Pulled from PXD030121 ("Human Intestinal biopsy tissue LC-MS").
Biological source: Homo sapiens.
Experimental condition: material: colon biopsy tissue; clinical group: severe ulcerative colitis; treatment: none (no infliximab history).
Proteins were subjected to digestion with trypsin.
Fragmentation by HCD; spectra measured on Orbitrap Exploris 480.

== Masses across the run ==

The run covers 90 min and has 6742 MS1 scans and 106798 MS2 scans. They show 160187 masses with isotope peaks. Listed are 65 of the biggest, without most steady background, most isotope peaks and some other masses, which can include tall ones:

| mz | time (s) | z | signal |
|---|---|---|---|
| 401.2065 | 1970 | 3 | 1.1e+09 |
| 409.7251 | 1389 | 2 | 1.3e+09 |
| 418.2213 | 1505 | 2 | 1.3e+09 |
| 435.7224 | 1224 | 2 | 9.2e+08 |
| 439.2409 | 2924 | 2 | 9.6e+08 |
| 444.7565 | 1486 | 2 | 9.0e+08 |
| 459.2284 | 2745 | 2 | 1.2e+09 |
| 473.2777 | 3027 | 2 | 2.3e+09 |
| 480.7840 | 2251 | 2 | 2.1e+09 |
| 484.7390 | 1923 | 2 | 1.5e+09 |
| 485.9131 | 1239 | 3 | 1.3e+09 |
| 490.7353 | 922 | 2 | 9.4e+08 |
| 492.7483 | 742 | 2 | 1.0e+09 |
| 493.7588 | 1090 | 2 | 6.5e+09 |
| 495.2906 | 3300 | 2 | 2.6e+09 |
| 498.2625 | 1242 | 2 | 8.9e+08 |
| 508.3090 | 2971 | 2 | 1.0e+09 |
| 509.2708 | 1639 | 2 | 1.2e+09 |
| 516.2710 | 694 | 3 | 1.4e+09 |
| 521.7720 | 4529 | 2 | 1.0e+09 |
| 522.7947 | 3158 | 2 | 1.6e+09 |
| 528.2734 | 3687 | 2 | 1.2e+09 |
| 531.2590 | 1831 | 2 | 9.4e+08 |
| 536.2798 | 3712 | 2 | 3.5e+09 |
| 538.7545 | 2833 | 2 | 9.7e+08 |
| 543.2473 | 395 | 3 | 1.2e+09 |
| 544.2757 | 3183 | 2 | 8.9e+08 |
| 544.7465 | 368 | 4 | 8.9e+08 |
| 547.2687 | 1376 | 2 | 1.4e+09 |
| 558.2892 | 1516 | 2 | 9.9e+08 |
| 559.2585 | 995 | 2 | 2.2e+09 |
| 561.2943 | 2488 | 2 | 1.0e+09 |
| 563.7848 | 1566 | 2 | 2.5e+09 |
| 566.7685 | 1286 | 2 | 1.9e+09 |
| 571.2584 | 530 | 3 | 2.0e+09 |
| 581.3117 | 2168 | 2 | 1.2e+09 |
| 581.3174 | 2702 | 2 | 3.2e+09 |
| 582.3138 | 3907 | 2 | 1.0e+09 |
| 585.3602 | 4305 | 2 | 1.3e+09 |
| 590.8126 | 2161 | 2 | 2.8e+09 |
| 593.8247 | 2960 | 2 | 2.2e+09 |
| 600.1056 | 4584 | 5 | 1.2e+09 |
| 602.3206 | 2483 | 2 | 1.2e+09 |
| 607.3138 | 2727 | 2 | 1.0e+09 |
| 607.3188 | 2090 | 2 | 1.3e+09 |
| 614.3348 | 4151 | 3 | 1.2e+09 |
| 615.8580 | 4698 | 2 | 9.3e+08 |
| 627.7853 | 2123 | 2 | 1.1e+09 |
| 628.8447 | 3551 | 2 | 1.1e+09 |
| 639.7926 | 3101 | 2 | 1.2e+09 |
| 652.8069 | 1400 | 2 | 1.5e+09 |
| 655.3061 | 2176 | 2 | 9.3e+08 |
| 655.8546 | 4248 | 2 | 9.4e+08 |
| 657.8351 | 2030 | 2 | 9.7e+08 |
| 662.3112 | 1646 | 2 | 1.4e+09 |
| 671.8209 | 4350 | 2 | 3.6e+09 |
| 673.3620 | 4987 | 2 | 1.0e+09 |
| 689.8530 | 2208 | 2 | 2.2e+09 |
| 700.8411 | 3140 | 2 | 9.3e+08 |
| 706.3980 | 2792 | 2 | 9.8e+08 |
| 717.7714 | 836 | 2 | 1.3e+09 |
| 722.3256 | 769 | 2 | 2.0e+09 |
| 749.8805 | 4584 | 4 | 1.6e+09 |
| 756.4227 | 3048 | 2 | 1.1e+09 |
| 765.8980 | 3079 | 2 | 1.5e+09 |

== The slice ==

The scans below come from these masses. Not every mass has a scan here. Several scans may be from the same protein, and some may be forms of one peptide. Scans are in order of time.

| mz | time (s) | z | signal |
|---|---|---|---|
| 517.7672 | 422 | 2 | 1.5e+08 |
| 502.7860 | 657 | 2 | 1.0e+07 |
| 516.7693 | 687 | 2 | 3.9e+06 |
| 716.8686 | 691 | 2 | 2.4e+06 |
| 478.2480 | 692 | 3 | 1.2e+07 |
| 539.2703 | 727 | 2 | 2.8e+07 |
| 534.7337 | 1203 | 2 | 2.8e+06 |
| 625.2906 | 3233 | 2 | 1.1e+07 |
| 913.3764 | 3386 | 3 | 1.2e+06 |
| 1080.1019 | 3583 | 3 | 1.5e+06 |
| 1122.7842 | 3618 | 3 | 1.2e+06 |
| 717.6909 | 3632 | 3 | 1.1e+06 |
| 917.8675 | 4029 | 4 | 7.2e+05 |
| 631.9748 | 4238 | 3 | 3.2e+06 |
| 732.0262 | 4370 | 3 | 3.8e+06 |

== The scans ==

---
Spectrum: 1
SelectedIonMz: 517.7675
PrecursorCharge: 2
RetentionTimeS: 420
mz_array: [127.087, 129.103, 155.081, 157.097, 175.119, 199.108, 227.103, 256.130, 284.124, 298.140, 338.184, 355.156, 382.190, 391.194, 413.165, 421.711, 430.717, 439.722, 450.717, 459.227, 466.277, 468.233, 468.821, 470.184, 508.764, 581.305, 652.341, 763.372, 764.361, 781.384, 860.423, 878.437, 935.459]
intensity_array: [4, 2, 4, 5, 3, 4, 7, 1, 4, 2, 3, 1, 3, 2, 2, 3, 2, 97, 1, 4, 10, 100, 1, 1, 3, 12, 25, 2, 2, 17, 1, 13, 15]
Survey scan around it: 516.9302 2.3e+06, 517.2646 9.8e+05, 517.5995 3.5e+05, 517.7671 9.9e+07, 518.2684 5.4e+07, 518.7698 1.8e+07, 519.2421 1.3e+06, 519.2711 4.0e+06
Explained peaks: 175.119 is y1 +R, 338.184 is y2 +Y, 466.277 is y3 +K, 581.305 is y4 +D, 652.341 is y5 +A, 781.384 is y6 +E, 391.194 is y6++, 878.437 is y7 +P, 439.722 is y7++, 935.459 is y8 +G, 468.233 is y8++, 157.097 is b2 +VG, 860.423 is b8, 763.372 is y6-H2O, 764.361 is y6-NH3, 382.190 is y6-H2O++, 459.227 is y8-H2O++, 129.103 is a2, 508.764 is prec-H2O++, 127.087 is internal GP-CO, 155.081 is internal GP, 199.108 is internal PE-CO, 227.103 is internal PE, 284.124 is internal GPE, 298.140 is internal PEA, 413.165 is internal PEAD
ID: VGPEADKYR
Reliability: firm, 99%

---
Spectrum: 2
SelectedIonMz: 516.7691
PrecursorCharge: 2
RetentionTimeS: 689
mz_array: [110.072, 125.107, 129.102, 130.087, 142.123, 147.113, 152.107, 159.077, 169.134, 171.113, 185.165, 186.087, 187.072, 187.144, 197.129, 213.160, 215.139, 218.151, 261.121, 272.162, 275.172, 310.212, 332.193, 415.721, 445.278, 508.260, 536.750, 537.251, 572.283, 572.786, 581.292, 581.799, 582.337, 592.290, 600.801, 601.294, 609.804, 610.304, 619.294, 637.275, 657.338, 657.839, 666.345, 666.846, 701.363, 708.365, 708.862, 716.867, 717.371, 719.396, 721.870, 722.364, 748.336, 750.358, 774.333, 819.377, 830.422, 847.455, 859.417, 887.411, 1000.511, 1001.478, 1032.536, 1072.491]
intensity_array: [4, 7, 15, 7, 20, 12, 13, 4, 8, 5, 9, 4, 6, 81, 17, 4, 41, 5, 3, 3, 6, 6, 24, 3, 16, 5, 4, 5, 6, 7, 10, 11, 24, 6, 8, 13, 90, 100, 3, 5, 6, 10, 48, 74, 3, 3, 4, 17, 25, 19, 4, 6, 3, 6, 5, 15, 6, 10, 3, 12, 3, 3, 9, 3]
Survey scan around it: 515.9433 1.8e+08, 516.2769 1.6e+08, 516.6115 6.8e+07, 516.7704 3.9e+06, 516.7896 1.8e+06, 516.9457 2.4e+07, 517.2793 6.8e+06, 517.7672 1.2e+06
Explained peaks: 147.113 is y1 +K, 218.151 is y2 +A, 275.172 is y3 +G, 332.193 is y4 +G, 445.278 is y5 +L, 582.337 is y6 +H, 719.396 is y7 +H, 847.455 is y8 +Q, 186.087 is b2 +GQ, 129.102 is y1-H2O, 130.087 is y1-NH3, 830.422 is y8-NH3, 415.721 is y8-NH3++, 508.260 is prec-NH3++, 1032.536 is prec, 110.072 is immonium H
ID: GQQHHLGGAK
Reliability: firm, 99%

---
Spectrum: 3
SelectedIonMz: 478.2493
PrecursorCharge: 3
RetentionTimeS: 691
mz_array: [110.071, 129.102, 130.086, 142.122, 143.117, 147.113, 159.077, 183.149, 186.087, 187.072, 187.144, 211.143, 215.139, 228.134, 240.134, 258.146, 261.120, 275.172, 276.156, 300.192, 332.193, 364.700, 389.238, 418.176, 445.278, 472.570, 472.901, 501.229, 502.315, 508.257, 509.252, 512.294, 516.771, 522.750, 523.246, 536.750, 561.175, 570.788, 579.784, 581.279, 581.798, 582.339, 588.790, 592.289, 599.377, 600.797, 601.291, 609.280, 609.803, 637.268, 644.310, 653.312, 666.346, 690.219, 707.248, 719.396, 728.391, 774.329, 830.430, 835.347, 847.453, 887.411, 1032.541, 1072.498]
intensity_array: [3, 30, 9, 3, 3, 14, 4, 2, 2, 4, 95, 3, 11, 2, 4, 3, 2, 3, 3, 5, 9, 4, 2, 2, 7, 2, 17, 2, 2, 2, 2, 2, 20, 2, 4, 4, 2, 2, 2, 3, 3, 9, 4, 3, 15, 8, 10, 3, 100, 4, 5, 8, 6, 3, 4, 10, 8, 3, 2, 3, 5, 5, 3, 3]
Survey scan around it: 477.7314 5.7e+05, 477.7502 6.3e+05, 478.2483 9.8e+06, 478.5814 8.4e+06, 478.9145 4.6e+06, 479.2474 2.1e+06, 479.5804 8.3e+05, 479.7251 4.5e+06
Relative to scan 2, the neutral mass is about 400.20 Da heavier. Recurring here: that scan's y1, y3, y4, y5, y6, y7 and y8.
Explained peaks: 147.113 is y1 +K, 275.172 is y3 +GA, 332.193 is y4 +G, 445.278 is y5 +L, 582.339 is y6 +H, 719.396 is y7 +H, 847.453 is y8 +Q, 1032.541 is y10 +GQ, 516.771 is y10++, 609.803 is y12++ +GE, 666.346 is y13++ +I, 215.139 is b2 +TI, 579.784 is b11++, 129.102 is y1-H2O, 130.086 is y1-NH3, 258.146 is y3-NH3, 830.430 is y8-NH3, 508.257 is y10-NH3++, 600.797 is y12-H2O++, 601.291 is y12-NH3++, 187.144 is a2, 472.570 is prec-NH3+++, 159.077 is internal GE-CO, 186.087 is internal GQ, 187.072 is internal GE, 228.134 is internal LGG, 110.071 is immonium H
ID: TIGEGQQHHLGGAK
Reliability: firm, 99%

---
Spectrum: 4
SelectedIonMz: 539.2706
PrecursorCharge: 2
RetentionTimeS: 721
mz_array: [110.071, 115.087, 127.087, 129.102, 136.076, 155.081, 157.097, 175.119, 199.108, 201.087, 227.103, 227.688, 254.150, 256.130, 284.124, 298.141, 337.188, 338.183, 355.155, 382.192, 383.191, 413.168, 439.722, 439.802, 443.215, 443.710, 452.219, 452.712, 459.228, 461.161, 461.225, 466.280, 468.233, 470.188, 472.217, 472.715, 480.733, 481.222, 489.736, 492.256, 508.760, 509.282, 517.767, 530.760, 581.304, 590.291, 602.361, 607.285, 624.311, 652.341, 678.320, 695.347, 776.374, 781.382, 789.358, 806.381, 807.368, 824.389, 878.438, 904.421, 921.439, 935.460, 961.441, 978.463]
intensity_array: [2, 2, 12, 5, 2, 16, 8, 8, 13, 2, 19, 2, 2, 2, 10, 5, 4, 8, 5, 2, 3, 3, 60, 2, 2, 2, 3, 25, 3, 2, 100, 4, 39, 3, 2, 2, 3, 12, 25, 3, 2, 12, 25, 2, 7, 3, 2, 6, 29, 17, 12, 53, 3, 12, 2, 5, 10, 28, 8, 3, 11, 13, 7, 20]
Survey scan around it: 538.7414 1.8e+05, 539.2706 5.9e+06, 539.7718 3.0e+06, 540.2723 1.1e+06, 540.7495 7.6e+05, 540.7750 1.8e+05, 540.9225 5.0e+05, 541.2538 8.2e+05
Compared with scan 1, this peptide measures about 43.01 Da heavier. Shared peaks include that scan's b2, y1 and y2. Moved by the same mass: scan 1's y3 to 509.282, y4 to 624.311, y5 to 695.347, y6 to 824.389, y7 to 921.439.
Explained peaks: 175.119 is y1 +R, 338.183 is y2 +Y, 509.282 is y3 +K(carb), 624.311 is y4 +D, 695.347 is y5 +A, 824.389 is y6 +E, 921.439 is y7 +P, 461.225 is y7++, 978.463 is y8 +G, 489.736 is y8++, 157.097 is b2 +VG, 254.150 is b3 +P, 383.191 is b4 +E, 492.256 is y3-NH3, 607.285 is y4-NH3, 678.320 is y5-NH3, 806.381 is y6-H2O, 807.368 is y6-NH3, 904.421 is y7-NH3, 452.712 is y7-NH3++, 961.441 is y8-NH3, 480.733 is y8-H2O++, 481.222 is y8-NH3++, 129.102 is a2, 530.760 is prec-NH3++, 127.087 is internal GP-CO, 155.081 is internal GP, 199.108 is internal PE-CO, 201.087 is internal EA, 227.103 is internal PE, 284.124 is internal GPE, 298.141 is internal PEA, 413.168 is internal PEAD, 136.076 is immonium Y
ID: VGPEADK(carb)YR
Reliability: good, 90%

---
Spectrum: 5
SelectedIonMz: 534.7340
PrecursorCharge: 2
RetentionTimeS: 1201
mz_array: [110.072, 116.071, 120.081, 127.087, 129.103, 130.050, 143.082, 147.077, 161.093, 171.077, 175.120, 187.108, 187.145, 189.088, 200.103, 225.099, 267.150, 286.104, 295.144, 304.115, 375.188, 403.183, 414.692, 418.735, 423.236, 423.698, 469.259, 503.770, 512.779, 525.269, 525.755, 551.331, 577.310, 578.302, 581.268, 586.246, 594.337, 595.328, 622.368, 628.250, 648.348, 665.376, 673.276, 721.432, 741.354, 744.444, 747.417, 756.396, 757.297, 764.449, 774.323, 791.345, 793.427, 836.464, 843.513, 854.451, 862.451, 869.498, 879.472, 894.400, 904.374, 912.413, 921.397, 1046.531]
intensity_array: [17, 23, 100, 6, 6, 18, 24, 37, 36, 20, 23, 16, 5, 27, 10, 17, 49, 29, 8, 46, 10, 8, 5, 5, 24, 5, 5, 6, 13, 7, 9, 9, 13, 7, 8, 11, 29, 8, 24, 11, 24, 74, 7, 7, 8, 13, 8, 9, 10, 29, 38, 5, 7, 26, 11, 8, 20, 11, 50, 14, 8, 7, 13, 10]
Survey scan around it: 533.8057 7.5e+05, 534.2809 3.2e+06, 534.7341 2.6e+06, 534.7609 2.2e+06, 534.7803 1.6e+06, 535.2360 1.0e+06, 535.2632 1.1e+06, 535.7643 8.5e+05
Explained peaks: 147.077 is y1 +Q, 586.246 is y5, 673.276 is y6 +S, 774.323 is y7 +T, 921.397 is y8 +F, 295.144 is b2 +FF, 791.345 is b7, 130.050 is y1-NH3, 757.297 is y7-NH3, 904.374 is b8-H2O, 267.150 is a2, 110.072 is immonium H, 120.081 is immonium F
ID: FFTSHNGMQ
Reliability: firm, 99%

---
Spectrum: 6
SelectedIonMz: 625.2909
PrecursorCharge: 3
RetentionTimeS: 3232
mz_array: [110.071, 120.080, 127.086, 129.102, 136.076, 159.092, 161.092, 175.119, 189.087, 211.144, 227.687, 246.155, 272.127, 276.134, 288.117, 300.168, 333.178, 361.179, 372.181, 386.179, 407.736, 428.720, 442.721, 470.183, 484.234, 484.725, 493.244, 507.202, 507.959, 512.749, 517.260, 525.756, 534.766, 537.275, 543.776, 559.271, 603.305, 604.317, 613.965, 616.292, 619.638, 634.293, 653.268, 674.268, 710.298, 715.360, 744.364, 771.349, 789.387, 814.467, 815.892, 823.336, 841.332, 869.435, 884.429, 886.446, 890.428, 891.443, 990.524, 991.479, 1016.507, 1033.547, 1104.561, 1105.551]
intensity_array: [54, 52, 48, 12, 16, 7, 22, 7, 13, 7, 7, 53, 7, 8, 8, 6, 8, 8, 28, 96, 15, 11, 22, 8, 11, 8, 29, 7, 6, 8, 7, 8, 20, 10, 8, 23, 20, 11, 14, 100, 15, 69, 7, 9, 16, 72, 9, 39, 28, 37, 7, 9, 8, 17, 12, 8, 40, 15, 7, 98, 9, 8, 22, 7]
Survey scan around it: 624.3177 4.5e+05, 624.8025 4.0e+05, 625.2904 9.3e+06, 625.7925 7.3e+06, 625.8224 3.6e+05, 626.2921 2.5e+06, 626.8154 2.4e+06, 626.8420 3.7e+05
Explained peaks: 333.178 is y3 +ADK, 559.271 is y5 +PE, 616.292 is y6 +G, 715.360 is y7 +V, 886.446 is y8 +K(carb), 1033.547 is y9 +F, 517.260 is y9++, 189.087 is b2 +TS, 361.179 is b4 +TA, 710.298 is b7 +DYA, 841.332 is b8 +M, 771.349 is b14++, 129.102 is y1-H2O, 869.435 is y8-NH3, 1016.507 is y9-NH3, 272.127 is b3-H2O, 823.336 is b8-H2O, 161.092 is a2, 288.117 is internal TAD, 120.080 is immonium F, 136.076 is immonium Y
ID: TSTADYAMFK(carb)VGPEADK
Reliability: good, 90%

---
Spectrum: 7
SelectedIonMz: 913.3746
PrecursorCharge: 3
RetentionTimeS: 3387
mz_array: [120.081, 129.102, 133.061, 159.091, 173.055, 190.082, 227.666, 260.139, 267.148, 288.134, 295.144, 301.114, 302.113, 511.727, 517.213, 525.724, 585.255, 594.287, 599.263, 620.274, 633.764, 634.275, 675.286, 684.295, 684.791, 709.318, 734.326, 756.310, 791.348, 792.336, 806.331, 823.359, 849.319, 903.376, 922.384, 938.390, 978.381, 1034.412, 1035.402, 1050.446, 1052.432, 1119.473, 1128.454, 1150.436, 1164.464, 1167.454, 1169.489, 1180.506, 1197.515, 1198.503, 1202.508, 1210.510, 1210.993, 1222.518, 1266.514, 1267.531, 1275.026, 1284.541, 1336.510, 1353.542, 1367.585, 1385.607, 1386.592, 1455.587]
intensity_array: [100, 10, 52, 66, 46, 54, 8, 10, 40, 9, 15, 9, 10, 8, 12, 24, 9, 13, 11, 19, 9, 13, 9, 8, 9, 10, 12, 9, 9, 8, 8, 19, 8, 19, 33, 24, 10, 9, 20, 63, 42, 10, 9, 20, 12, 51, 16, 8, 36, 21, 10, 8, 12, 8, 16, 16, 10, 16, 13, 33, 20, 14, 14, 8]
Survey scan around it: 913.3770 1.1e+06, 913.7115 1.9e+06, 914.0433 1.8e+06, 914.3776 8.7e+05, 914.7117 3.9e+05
Explained peaks: 133.061 is y1 +N, 190.082 is y2 +G, 594.287 is y5 +KFE, 709.318 is y6 +D, 823.359 is y7 +N, 938.390 is y8 +D, 1052.432 is y9 +N, 1167.454 is y10 +D, 1353.542 is y11 +W, 1128.454 is y19++, 1222.518 is y21++ +TS, 295.144 is b2 +FF, 620.274 is b5 +TSH, 734.326 is b6 +N, 791.348 is b7 +G, 922.384 is b8 +M, 1050.446 is b9 +Q, 525.724 is b9++, 1197.515 is b10 +F, 599.263 is b10++, 1284.541 is b11 +S, 1385.607 is b12 +T, 1210.510 is b20++, 1275.026 is b21++ +E, 173.055 is y2-NH3, 301.114 is y3-H2O, 806.331 is y7-NH3, 1034.412 is y9-H2O, 1035.402 is y9-NH3, 1150.436 is y10-NH3, 1336.510 is y11-NH3, 517.213 is b9-NH3++, 1180.506 is b10-NH3, 1266.514 is b11-H2O, 1267.531 is b11-NH3, 633.764 is b11-H2O++, 634.275 is b11-NH3++, 1367.585 is b12-H2O, 684.295 is b12-H2O++, 684.791 is b12-NH3++, 267.148 is a2, 260.139 is internal TW-CO, 288.134 is internal TW, 302.113 is internal WD, 120.081 is immonium F, 159.091 is immonium W
ID: FFTSHNGMQFSTWDNDNDKFEGN
Reliability: firm, 99%

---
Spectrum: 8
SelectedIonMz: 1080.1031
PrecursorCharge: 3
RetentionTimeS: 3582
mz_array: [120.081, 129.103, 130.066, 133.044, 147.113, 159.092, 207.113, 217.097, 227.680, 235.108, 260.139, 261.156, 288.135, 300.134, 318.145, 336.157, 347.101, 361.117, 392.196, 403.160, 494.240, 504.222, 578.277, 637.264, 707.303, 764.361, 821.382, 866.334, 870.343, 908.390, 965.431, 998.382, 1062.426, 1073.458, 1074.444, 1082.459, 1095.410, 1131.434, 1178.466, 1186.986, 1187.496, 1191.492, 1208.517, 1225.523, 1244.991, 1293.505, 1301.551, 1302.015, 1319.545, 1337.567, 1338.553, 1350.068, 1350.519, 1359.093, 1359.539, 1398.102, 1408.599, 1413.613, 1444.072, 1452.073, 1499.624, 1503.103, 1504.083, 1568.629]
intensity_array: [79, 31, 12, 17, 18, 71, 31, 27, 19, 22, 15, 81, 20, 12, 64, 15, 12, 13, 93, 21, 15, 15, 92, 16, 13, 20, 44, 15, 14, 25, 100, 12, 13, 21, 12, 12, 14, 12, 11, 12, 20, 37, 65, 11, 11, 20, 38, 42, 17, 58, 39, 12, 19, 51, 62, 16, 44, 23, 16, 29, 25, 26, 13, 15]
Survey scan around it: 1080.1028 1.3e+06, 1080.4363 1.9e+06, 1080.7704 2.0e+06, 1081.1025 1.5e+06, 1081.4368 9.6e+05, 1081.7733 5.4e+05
Explained peaks: 147.113 is y1 +K, 261.156 is y2 +N, 392.196 is y3 +M, 578.277 is y4 +W, 764.361 is y5 +W, 821.382 is y6 +G, 965.431 is y8 +GS, 1208.517 is y10 +QD, 1337.567 is y11 +E, 1408.599 is y12 +A, 1568.629 is y13 +C(cam), 870.343 is y15++ +GN, 1186.986 is y20++, 1452.073 is y24++, 235.108 is b2 +FS, 336.157 is b3 +T, 637.264 is b5 +WD, 866.334 is b7 +ND, 1095.410 is b9 +ND, 1499.624 is b12 +KFE, 129.103 is y1-H2O, 1191.492 is y10-NH3, 1319.545 is y11-H2O, 1178.466 is y20-NH3++, 1350.519 is y23-NH3++, 217.097 is b2-H2O, 318.145 is b3-H2O, 504.222 is b4-H2O, 207.113 is a2, 1074.444 is prec-NH3+++, 260.139 is internal TW-CO, 288.135 is internal TW, 361.117 is internal C(cam)AE, 403.160 is internal TWD, 120.081 is immonium F, 133.044 is immonium C(cam), 159.092 is immonium W, 1187.496 is y20++ 13C
ID: FSTWDNDNDKFEGNC(cam)AEQDGSGWWMNK
Reliability: firm, 99%

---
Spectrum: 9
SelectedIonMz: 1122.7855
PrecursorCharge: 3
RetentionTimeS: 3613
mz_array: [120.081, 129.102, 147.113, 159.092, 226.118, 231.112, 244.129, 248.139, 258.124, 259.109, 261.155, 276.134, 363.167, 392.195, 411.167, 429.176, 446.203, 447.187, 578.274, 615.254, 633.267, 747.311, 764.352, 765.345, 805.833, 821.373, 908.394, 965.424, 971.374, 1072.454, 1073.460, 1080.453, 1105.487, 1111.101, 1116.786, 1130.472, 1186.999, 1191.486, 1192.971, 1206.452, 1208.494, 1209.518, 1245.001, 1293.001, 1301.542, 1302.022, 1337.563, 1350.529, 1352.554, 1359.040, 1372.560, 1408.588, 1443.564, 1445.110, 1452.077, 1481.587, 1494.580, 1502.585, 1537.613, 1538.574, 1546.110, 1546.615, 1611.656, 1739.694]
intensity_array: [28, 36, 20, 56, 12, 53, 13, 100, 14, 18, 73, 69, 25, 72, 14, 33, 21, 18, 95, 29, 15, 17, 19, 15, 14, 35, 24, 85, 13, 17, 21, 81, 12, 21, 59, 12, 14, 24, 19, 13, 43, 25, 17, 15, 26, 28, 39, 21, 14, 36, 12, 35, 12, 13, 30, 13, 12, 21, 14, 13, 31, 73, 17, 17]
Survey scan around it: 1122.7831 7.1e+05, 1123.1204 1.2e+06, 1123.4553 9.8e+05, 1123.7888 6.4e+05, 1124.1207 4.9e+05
Relative to scan 8, this peptide measures about 128.05 Da heavier. The peaks in common include scan 8's y5, y6, y8, y10, y11, y12, y20++ and y24++.
Explained peaks: 147.113 is y1 +K, 261.155 is y2 +N, 392.195 is y3 +M, 578.274 is y4 +W, 764.352 is y5 +W, 821.373 is y6 +G, 908.394 is y7 +S, 965.424 is y8 +G, 1080.453 is y9 +D, 1208.494 is y10 +Q, 1337.563 is y11 +E, 1408.588 is y12 +A, 1739.694 is y15 +GNC(cam), 1072.454 is y18++ +KFE, 1186.999 is y20++ +ND, 1301.542 is y22++ +ND, 1359.040 is y23++ +D, 1452.077 is y24++ +W, 1502.585 is y25++ +T, 1546.110 is y26++ +S, 276.134 is b2 +QF, 363.167 is b3 +S, 1302.022 is b23++, 129.102 is y1-H2O, 244.129 is y2-NH3, 1191.486 is y10-NH3, 1350.529 is y23-NH3++, 1443.564 is y24-NH3++, 1537.613 is y26-NH3++, 258.124 is b2-H2O, 259.109 is b2-NH3, 446.203 is b4-H2O, 447.187 is b4-NH3, 633.267 is b5-NH3, 747.311 is b6-H2O, 1206.452 is b10-NH3, 1481.587 is b12-NH3, 805.833 is b13-NH3++, 971.374 is b16-NH3++, 1192.971 is b20-NH3++, 1293.001 is b23-H2O++, 248.139 is a2, 1116.786 is prec-H2O+++, 120.081 is immonium F, 159.092 is immonium W, 1546.615 is y26++ 13C
ID: QFSTWDNDNDKFEGNC(cam)AEQDGSGWWMNK
Reliability: firm, 99%

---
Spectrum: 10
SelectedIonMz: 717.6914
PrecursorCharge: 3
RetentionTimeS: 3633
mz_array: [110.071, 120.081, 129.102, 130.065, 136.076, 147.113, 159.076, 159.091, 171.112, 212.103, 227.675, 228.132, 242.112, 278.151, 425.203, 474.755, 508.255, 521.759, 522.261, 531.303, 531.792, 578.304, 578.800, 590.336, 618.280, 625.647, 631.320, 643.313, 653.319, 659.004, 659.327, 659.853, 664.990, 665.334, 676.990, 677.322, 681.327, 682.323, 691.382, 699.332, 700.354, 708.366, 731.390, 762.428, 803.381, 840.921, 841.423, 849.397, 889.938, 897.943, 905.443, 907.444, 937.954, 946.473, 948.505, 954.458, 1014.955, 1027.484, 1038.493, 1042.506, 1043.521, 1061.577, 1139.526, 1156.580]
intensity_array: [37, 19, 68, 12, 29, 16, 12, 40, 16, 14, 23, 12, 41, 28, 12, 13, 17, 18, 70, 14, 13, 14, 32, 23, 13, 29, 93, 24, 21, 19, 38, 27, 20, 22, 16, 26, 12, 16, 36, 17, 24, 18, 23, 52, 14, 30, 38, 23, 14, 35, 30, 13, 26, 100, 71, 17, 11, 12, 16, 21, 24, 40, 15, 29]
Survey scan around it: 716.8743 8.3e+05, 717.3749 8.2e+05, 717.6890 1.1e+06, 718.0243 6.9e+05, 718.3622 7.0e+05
Explained peaks: 590.336 is y4, 691.382 is y5 +T, 762.428 is y6 +A, 948.505 is y7 +W, 474.755 is y7++, 1061.577 is y8 +I, 531.303 is y8++, 840.921 is y14++, 897.943 is y15++ +N, 946.473 is y16++ +P, 631.320 is y16+++, 159.076 is b2 +AS, 937.954 is y16-NH3++, 242.112 is b3-H2O, 136.076 is immonium Y, 159.091 is immonium W, 841.423 is y14++ 13C
ID: ASTPNGYDNGIIWATWKTR
Reliability: firm, 99%

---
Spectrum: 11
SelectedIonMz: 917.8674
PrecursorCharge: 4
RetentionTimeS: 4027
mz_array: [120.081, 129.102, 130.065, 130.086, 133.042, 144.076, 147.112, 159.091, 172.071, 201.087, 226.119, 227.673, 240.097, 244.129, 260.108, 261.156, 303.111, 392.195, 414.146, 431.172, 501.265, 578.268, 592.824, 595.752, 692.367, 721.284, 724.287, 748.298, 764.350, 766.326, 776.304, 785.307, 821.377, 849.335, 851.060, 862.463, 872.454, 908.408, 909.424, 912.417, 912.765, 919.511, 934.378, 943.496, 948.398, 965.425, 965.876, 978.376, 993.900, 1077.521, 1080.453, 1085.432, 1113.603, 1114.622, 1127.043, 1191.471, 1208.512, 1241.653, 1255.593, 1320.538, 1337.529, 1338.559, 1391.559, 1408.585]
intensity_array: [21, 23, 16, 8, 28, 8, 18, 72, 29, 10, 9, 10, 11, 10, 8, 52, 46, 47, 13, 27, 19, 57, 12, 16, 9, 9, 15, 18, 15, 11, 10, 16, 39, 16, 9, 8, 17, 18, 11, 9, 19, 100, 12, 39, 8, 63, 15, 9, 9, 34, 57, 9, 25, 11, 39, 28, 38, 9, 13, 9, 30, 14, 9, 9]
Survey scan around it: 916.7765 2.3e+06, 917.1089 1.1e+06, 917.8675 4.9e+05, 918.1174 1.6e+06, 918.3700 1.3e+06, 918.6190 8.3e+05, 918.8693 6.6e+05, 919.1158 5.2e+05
Relative to scan 9, this peptide measures about 302.11 Da heavier. The peaks in common include that scan's y4, y5, y6, y7, y8, y9, y10 and y12.
Explained peaks: 147.112 is y1 +K, 261.156 is y2 +N, 392.195 is y3 +M, 578.268 is y4 +W, 764.350 is y5 +W, 821.377 is y6 +G, 908.408 is y7 +S, 965.425 is y8 +G, 1080.453 is y9 +D, 1208.512 is y10 +Q, 1408.585 is y12 +AE, 172.071 is b2 +NG, 303.111 is b3 +M, 431.172 is b4 +Q, 766.326 is b7 +FST, 993.900 is b17++, 129.102 is y1-H2O, 130.086 is y1-NH3, 244.129 is y2-NH3, 948.398 is y8-NH3, 1191.471 is y10-NH3, 595.752 is y10-H2O++, 1320.538 is y11-NH3, 1391.559 is y12-NH3, 776.304 is y13-NH3++, 414.146 is b4-NH3, 748.298 is b7-H2O, 934.378 is b8-H2O, 144.076 is a2, 201.087 is internal AE, 120.081 is immonium F, 133.042 is immonium C(cam), 159.091 is immonium W
ID: NGMQFSTWDNDNDKFEGNC(cam)AEQDGSGWWMNK
Reliability: firm, 99%

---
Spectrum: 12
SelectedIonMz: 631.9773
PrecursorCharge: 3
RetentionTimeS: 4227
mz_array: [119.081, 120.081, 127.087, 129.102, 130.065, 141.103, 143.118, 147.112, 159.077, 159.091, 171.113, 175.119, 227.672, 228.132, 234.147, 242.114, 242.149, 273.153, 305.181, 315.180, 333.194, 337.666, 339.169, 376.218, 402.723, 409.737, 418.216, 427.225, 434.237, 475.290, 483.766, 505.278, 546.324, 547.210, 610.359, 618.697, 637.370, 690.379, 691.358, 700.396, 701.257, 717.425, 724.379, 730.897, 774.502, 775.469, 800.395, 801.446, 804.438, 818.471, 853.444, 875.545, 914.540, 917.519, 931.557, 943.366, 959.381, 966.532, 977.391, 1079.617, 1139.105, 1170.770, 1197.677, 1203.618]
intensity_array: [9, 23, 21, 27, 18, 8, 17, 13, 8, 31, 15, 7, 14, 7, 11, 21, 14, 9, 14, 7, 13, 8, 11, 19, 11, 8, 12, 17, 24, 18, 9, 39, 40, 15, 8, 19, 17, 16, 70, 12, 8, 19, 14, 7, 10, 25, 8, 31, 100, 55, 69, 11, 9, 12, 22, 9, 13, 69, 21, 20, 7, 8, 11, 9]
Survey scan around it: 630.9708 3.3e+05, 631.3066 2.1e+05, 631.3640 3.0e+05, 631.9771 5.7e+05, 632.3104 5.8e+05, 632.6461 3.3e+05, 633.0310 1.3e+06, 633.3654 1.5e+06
Compared with scan 10, this peptide measures about 257.14 Da lighter. The peaks in common include that scan's b2. Shifted by that mass: scan 10's y4 to 333.194 (y2 here), y5 to 434.237 (y3 here), y6 to 505.278 (y4 here), y7 to 691.358 (y5 here), y8 to 804.438 (y6 here).
Explained peaks: 147.112 is y1 +K, 333.194 is y2 +W, 434.237 is y3 +T, 505.278 is y4 +A, 691.358 is y5 +W, 804.438 is y6 +I, 402.723 is y6++, 917.519 is y7 +I, 1203.618 is y10 +DNG, 159.077 is b2 +AS, 977.391 is b10, 129.102 is y1-H2O, 315.180 is y2-H2O, 337.666 is y5-NH3++, 242.114 is b3-H2O, 339.169 is b4-H2O, 959.381 is b10-H2O, 547.210 is internal PNGYD, 159.091 is immonium W
ID: ASTPNGYDNGIIWATWK
Reliability: firm, 99%

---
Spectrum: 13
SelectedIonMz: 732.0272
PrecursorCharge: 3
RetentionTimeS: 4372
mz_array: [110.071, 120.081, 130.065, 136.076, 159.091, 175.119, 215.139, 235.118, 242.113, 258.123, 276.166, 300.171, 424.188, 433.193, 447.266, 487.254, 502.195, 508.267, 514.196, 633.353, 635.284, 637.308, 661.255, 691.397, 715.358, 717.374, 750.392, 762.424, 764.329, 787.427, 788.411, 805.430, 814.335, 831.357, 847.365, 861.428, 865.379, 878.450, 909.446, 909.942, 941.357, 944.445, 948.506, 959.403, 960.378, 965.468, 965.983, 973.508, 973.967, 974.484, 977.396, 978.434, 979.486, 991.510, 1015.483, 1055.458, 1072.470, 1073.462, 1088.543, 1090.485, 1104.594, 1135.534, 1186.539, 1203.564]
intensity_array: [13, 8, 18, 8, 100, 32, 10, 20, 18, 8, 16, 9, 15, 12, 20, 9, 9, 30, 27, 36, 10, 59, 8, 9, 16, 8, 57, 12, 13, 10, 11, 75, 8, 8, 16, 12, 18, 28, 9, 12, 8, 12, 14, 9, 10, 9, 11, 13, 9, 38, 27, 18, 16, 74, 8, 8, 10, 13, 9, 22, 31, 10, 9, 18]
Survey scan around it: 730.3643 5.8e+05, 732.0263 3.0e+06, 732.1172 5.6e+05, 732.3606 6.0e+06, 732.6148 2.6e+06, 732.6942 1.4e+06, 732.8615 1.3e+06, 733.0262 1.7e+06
Explained peaks: 175.119 is y1 +R, 276.166 is y2 +T, 447.266 is y3 +K(carb), 805.430 is y6 +ATW, 991.510 is y7 +W, 1104.594 is y8 +I, 977.396 is b10, 1090.485 is b11 +I, 1203.564 is b12 +I, 717.374 is y5-NH3, 787.427 is y6-H2O, 788.411 is y6-NH3, 973.508 is y7-H2O, 974.484 is y7-NH3, 487.254 is y7-H2O++, 242.113 is b3-H2O, 1072.470 is b11-H2O, 1073.462 is b11-NH3, 1186.539 is b12-NH3, 258.123 is internal WA, 300.171 is internal IW, 661.255 is internal PNGYDN, 136.076 is immonium Y, 159.091 is immonium W
ID: ASTPNGYDNGIIWATWK(carb)TR
Reliability: tentative, 40%
Alternative assignments: other [tentative, 60%]

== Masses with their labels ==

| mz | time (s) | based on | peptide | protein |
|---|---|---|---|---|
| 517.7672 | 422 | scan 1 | VGPEADKYR | FGG |
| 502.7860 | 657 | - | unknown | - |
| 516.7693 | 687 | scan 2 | GQQHHLGGAK | FGG |
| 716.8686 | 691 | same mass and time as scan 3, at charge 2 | TIGEGQQHHLGGAK | FGG |
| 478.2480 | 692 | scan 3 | TIGEGQQHHLGGAK | FGG |
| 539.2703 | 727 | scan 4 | VGPEADK(carb)YR | FGG |
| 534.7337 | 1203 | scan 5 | FFTSHNGMQ | FGG |
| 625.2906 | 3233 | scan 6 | TSTADYAMFK(carb)VGPEADK | FGG |
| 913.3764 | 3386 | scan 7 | FFTSHNGMQFSTWDNDNDKFEGN | FGG |
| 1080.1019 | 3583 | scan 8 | FSTWDNDNDKFEGNC(cam)AEQDGSGWWMNK | FGG |
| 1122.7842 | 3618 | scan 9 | QFSTWDNDNDKFEGNC(cam)AEQDGSGWWMNK | FGG |
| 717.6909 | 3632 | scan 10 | ASTPNGYDNGIIWATWKTR | FGG |
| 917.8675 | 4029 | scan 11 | NGMQFSTWDNDNDKFEGNC(cam)AEQDGSGWWMNK | FGG |
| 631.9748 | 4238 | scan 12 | ASTPNGYDNGIIWATWK | FGG |
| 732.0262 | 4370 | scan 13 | ASTPNGYDNGIIWATWK(carb)TR (only a guess) | FGG, if the peptide is right |

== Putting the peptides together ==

- Scans 1, 2, 3, 4, 5, 6, 7, 8, 9, 10, 11 and 12: 11 peptides of Fibrinogen gamma chain (FGG, P02679). These scans cover residues 283-301, 329-364, 383-401 and 419-432 of its 453 residues. Scan 13 may belong here too.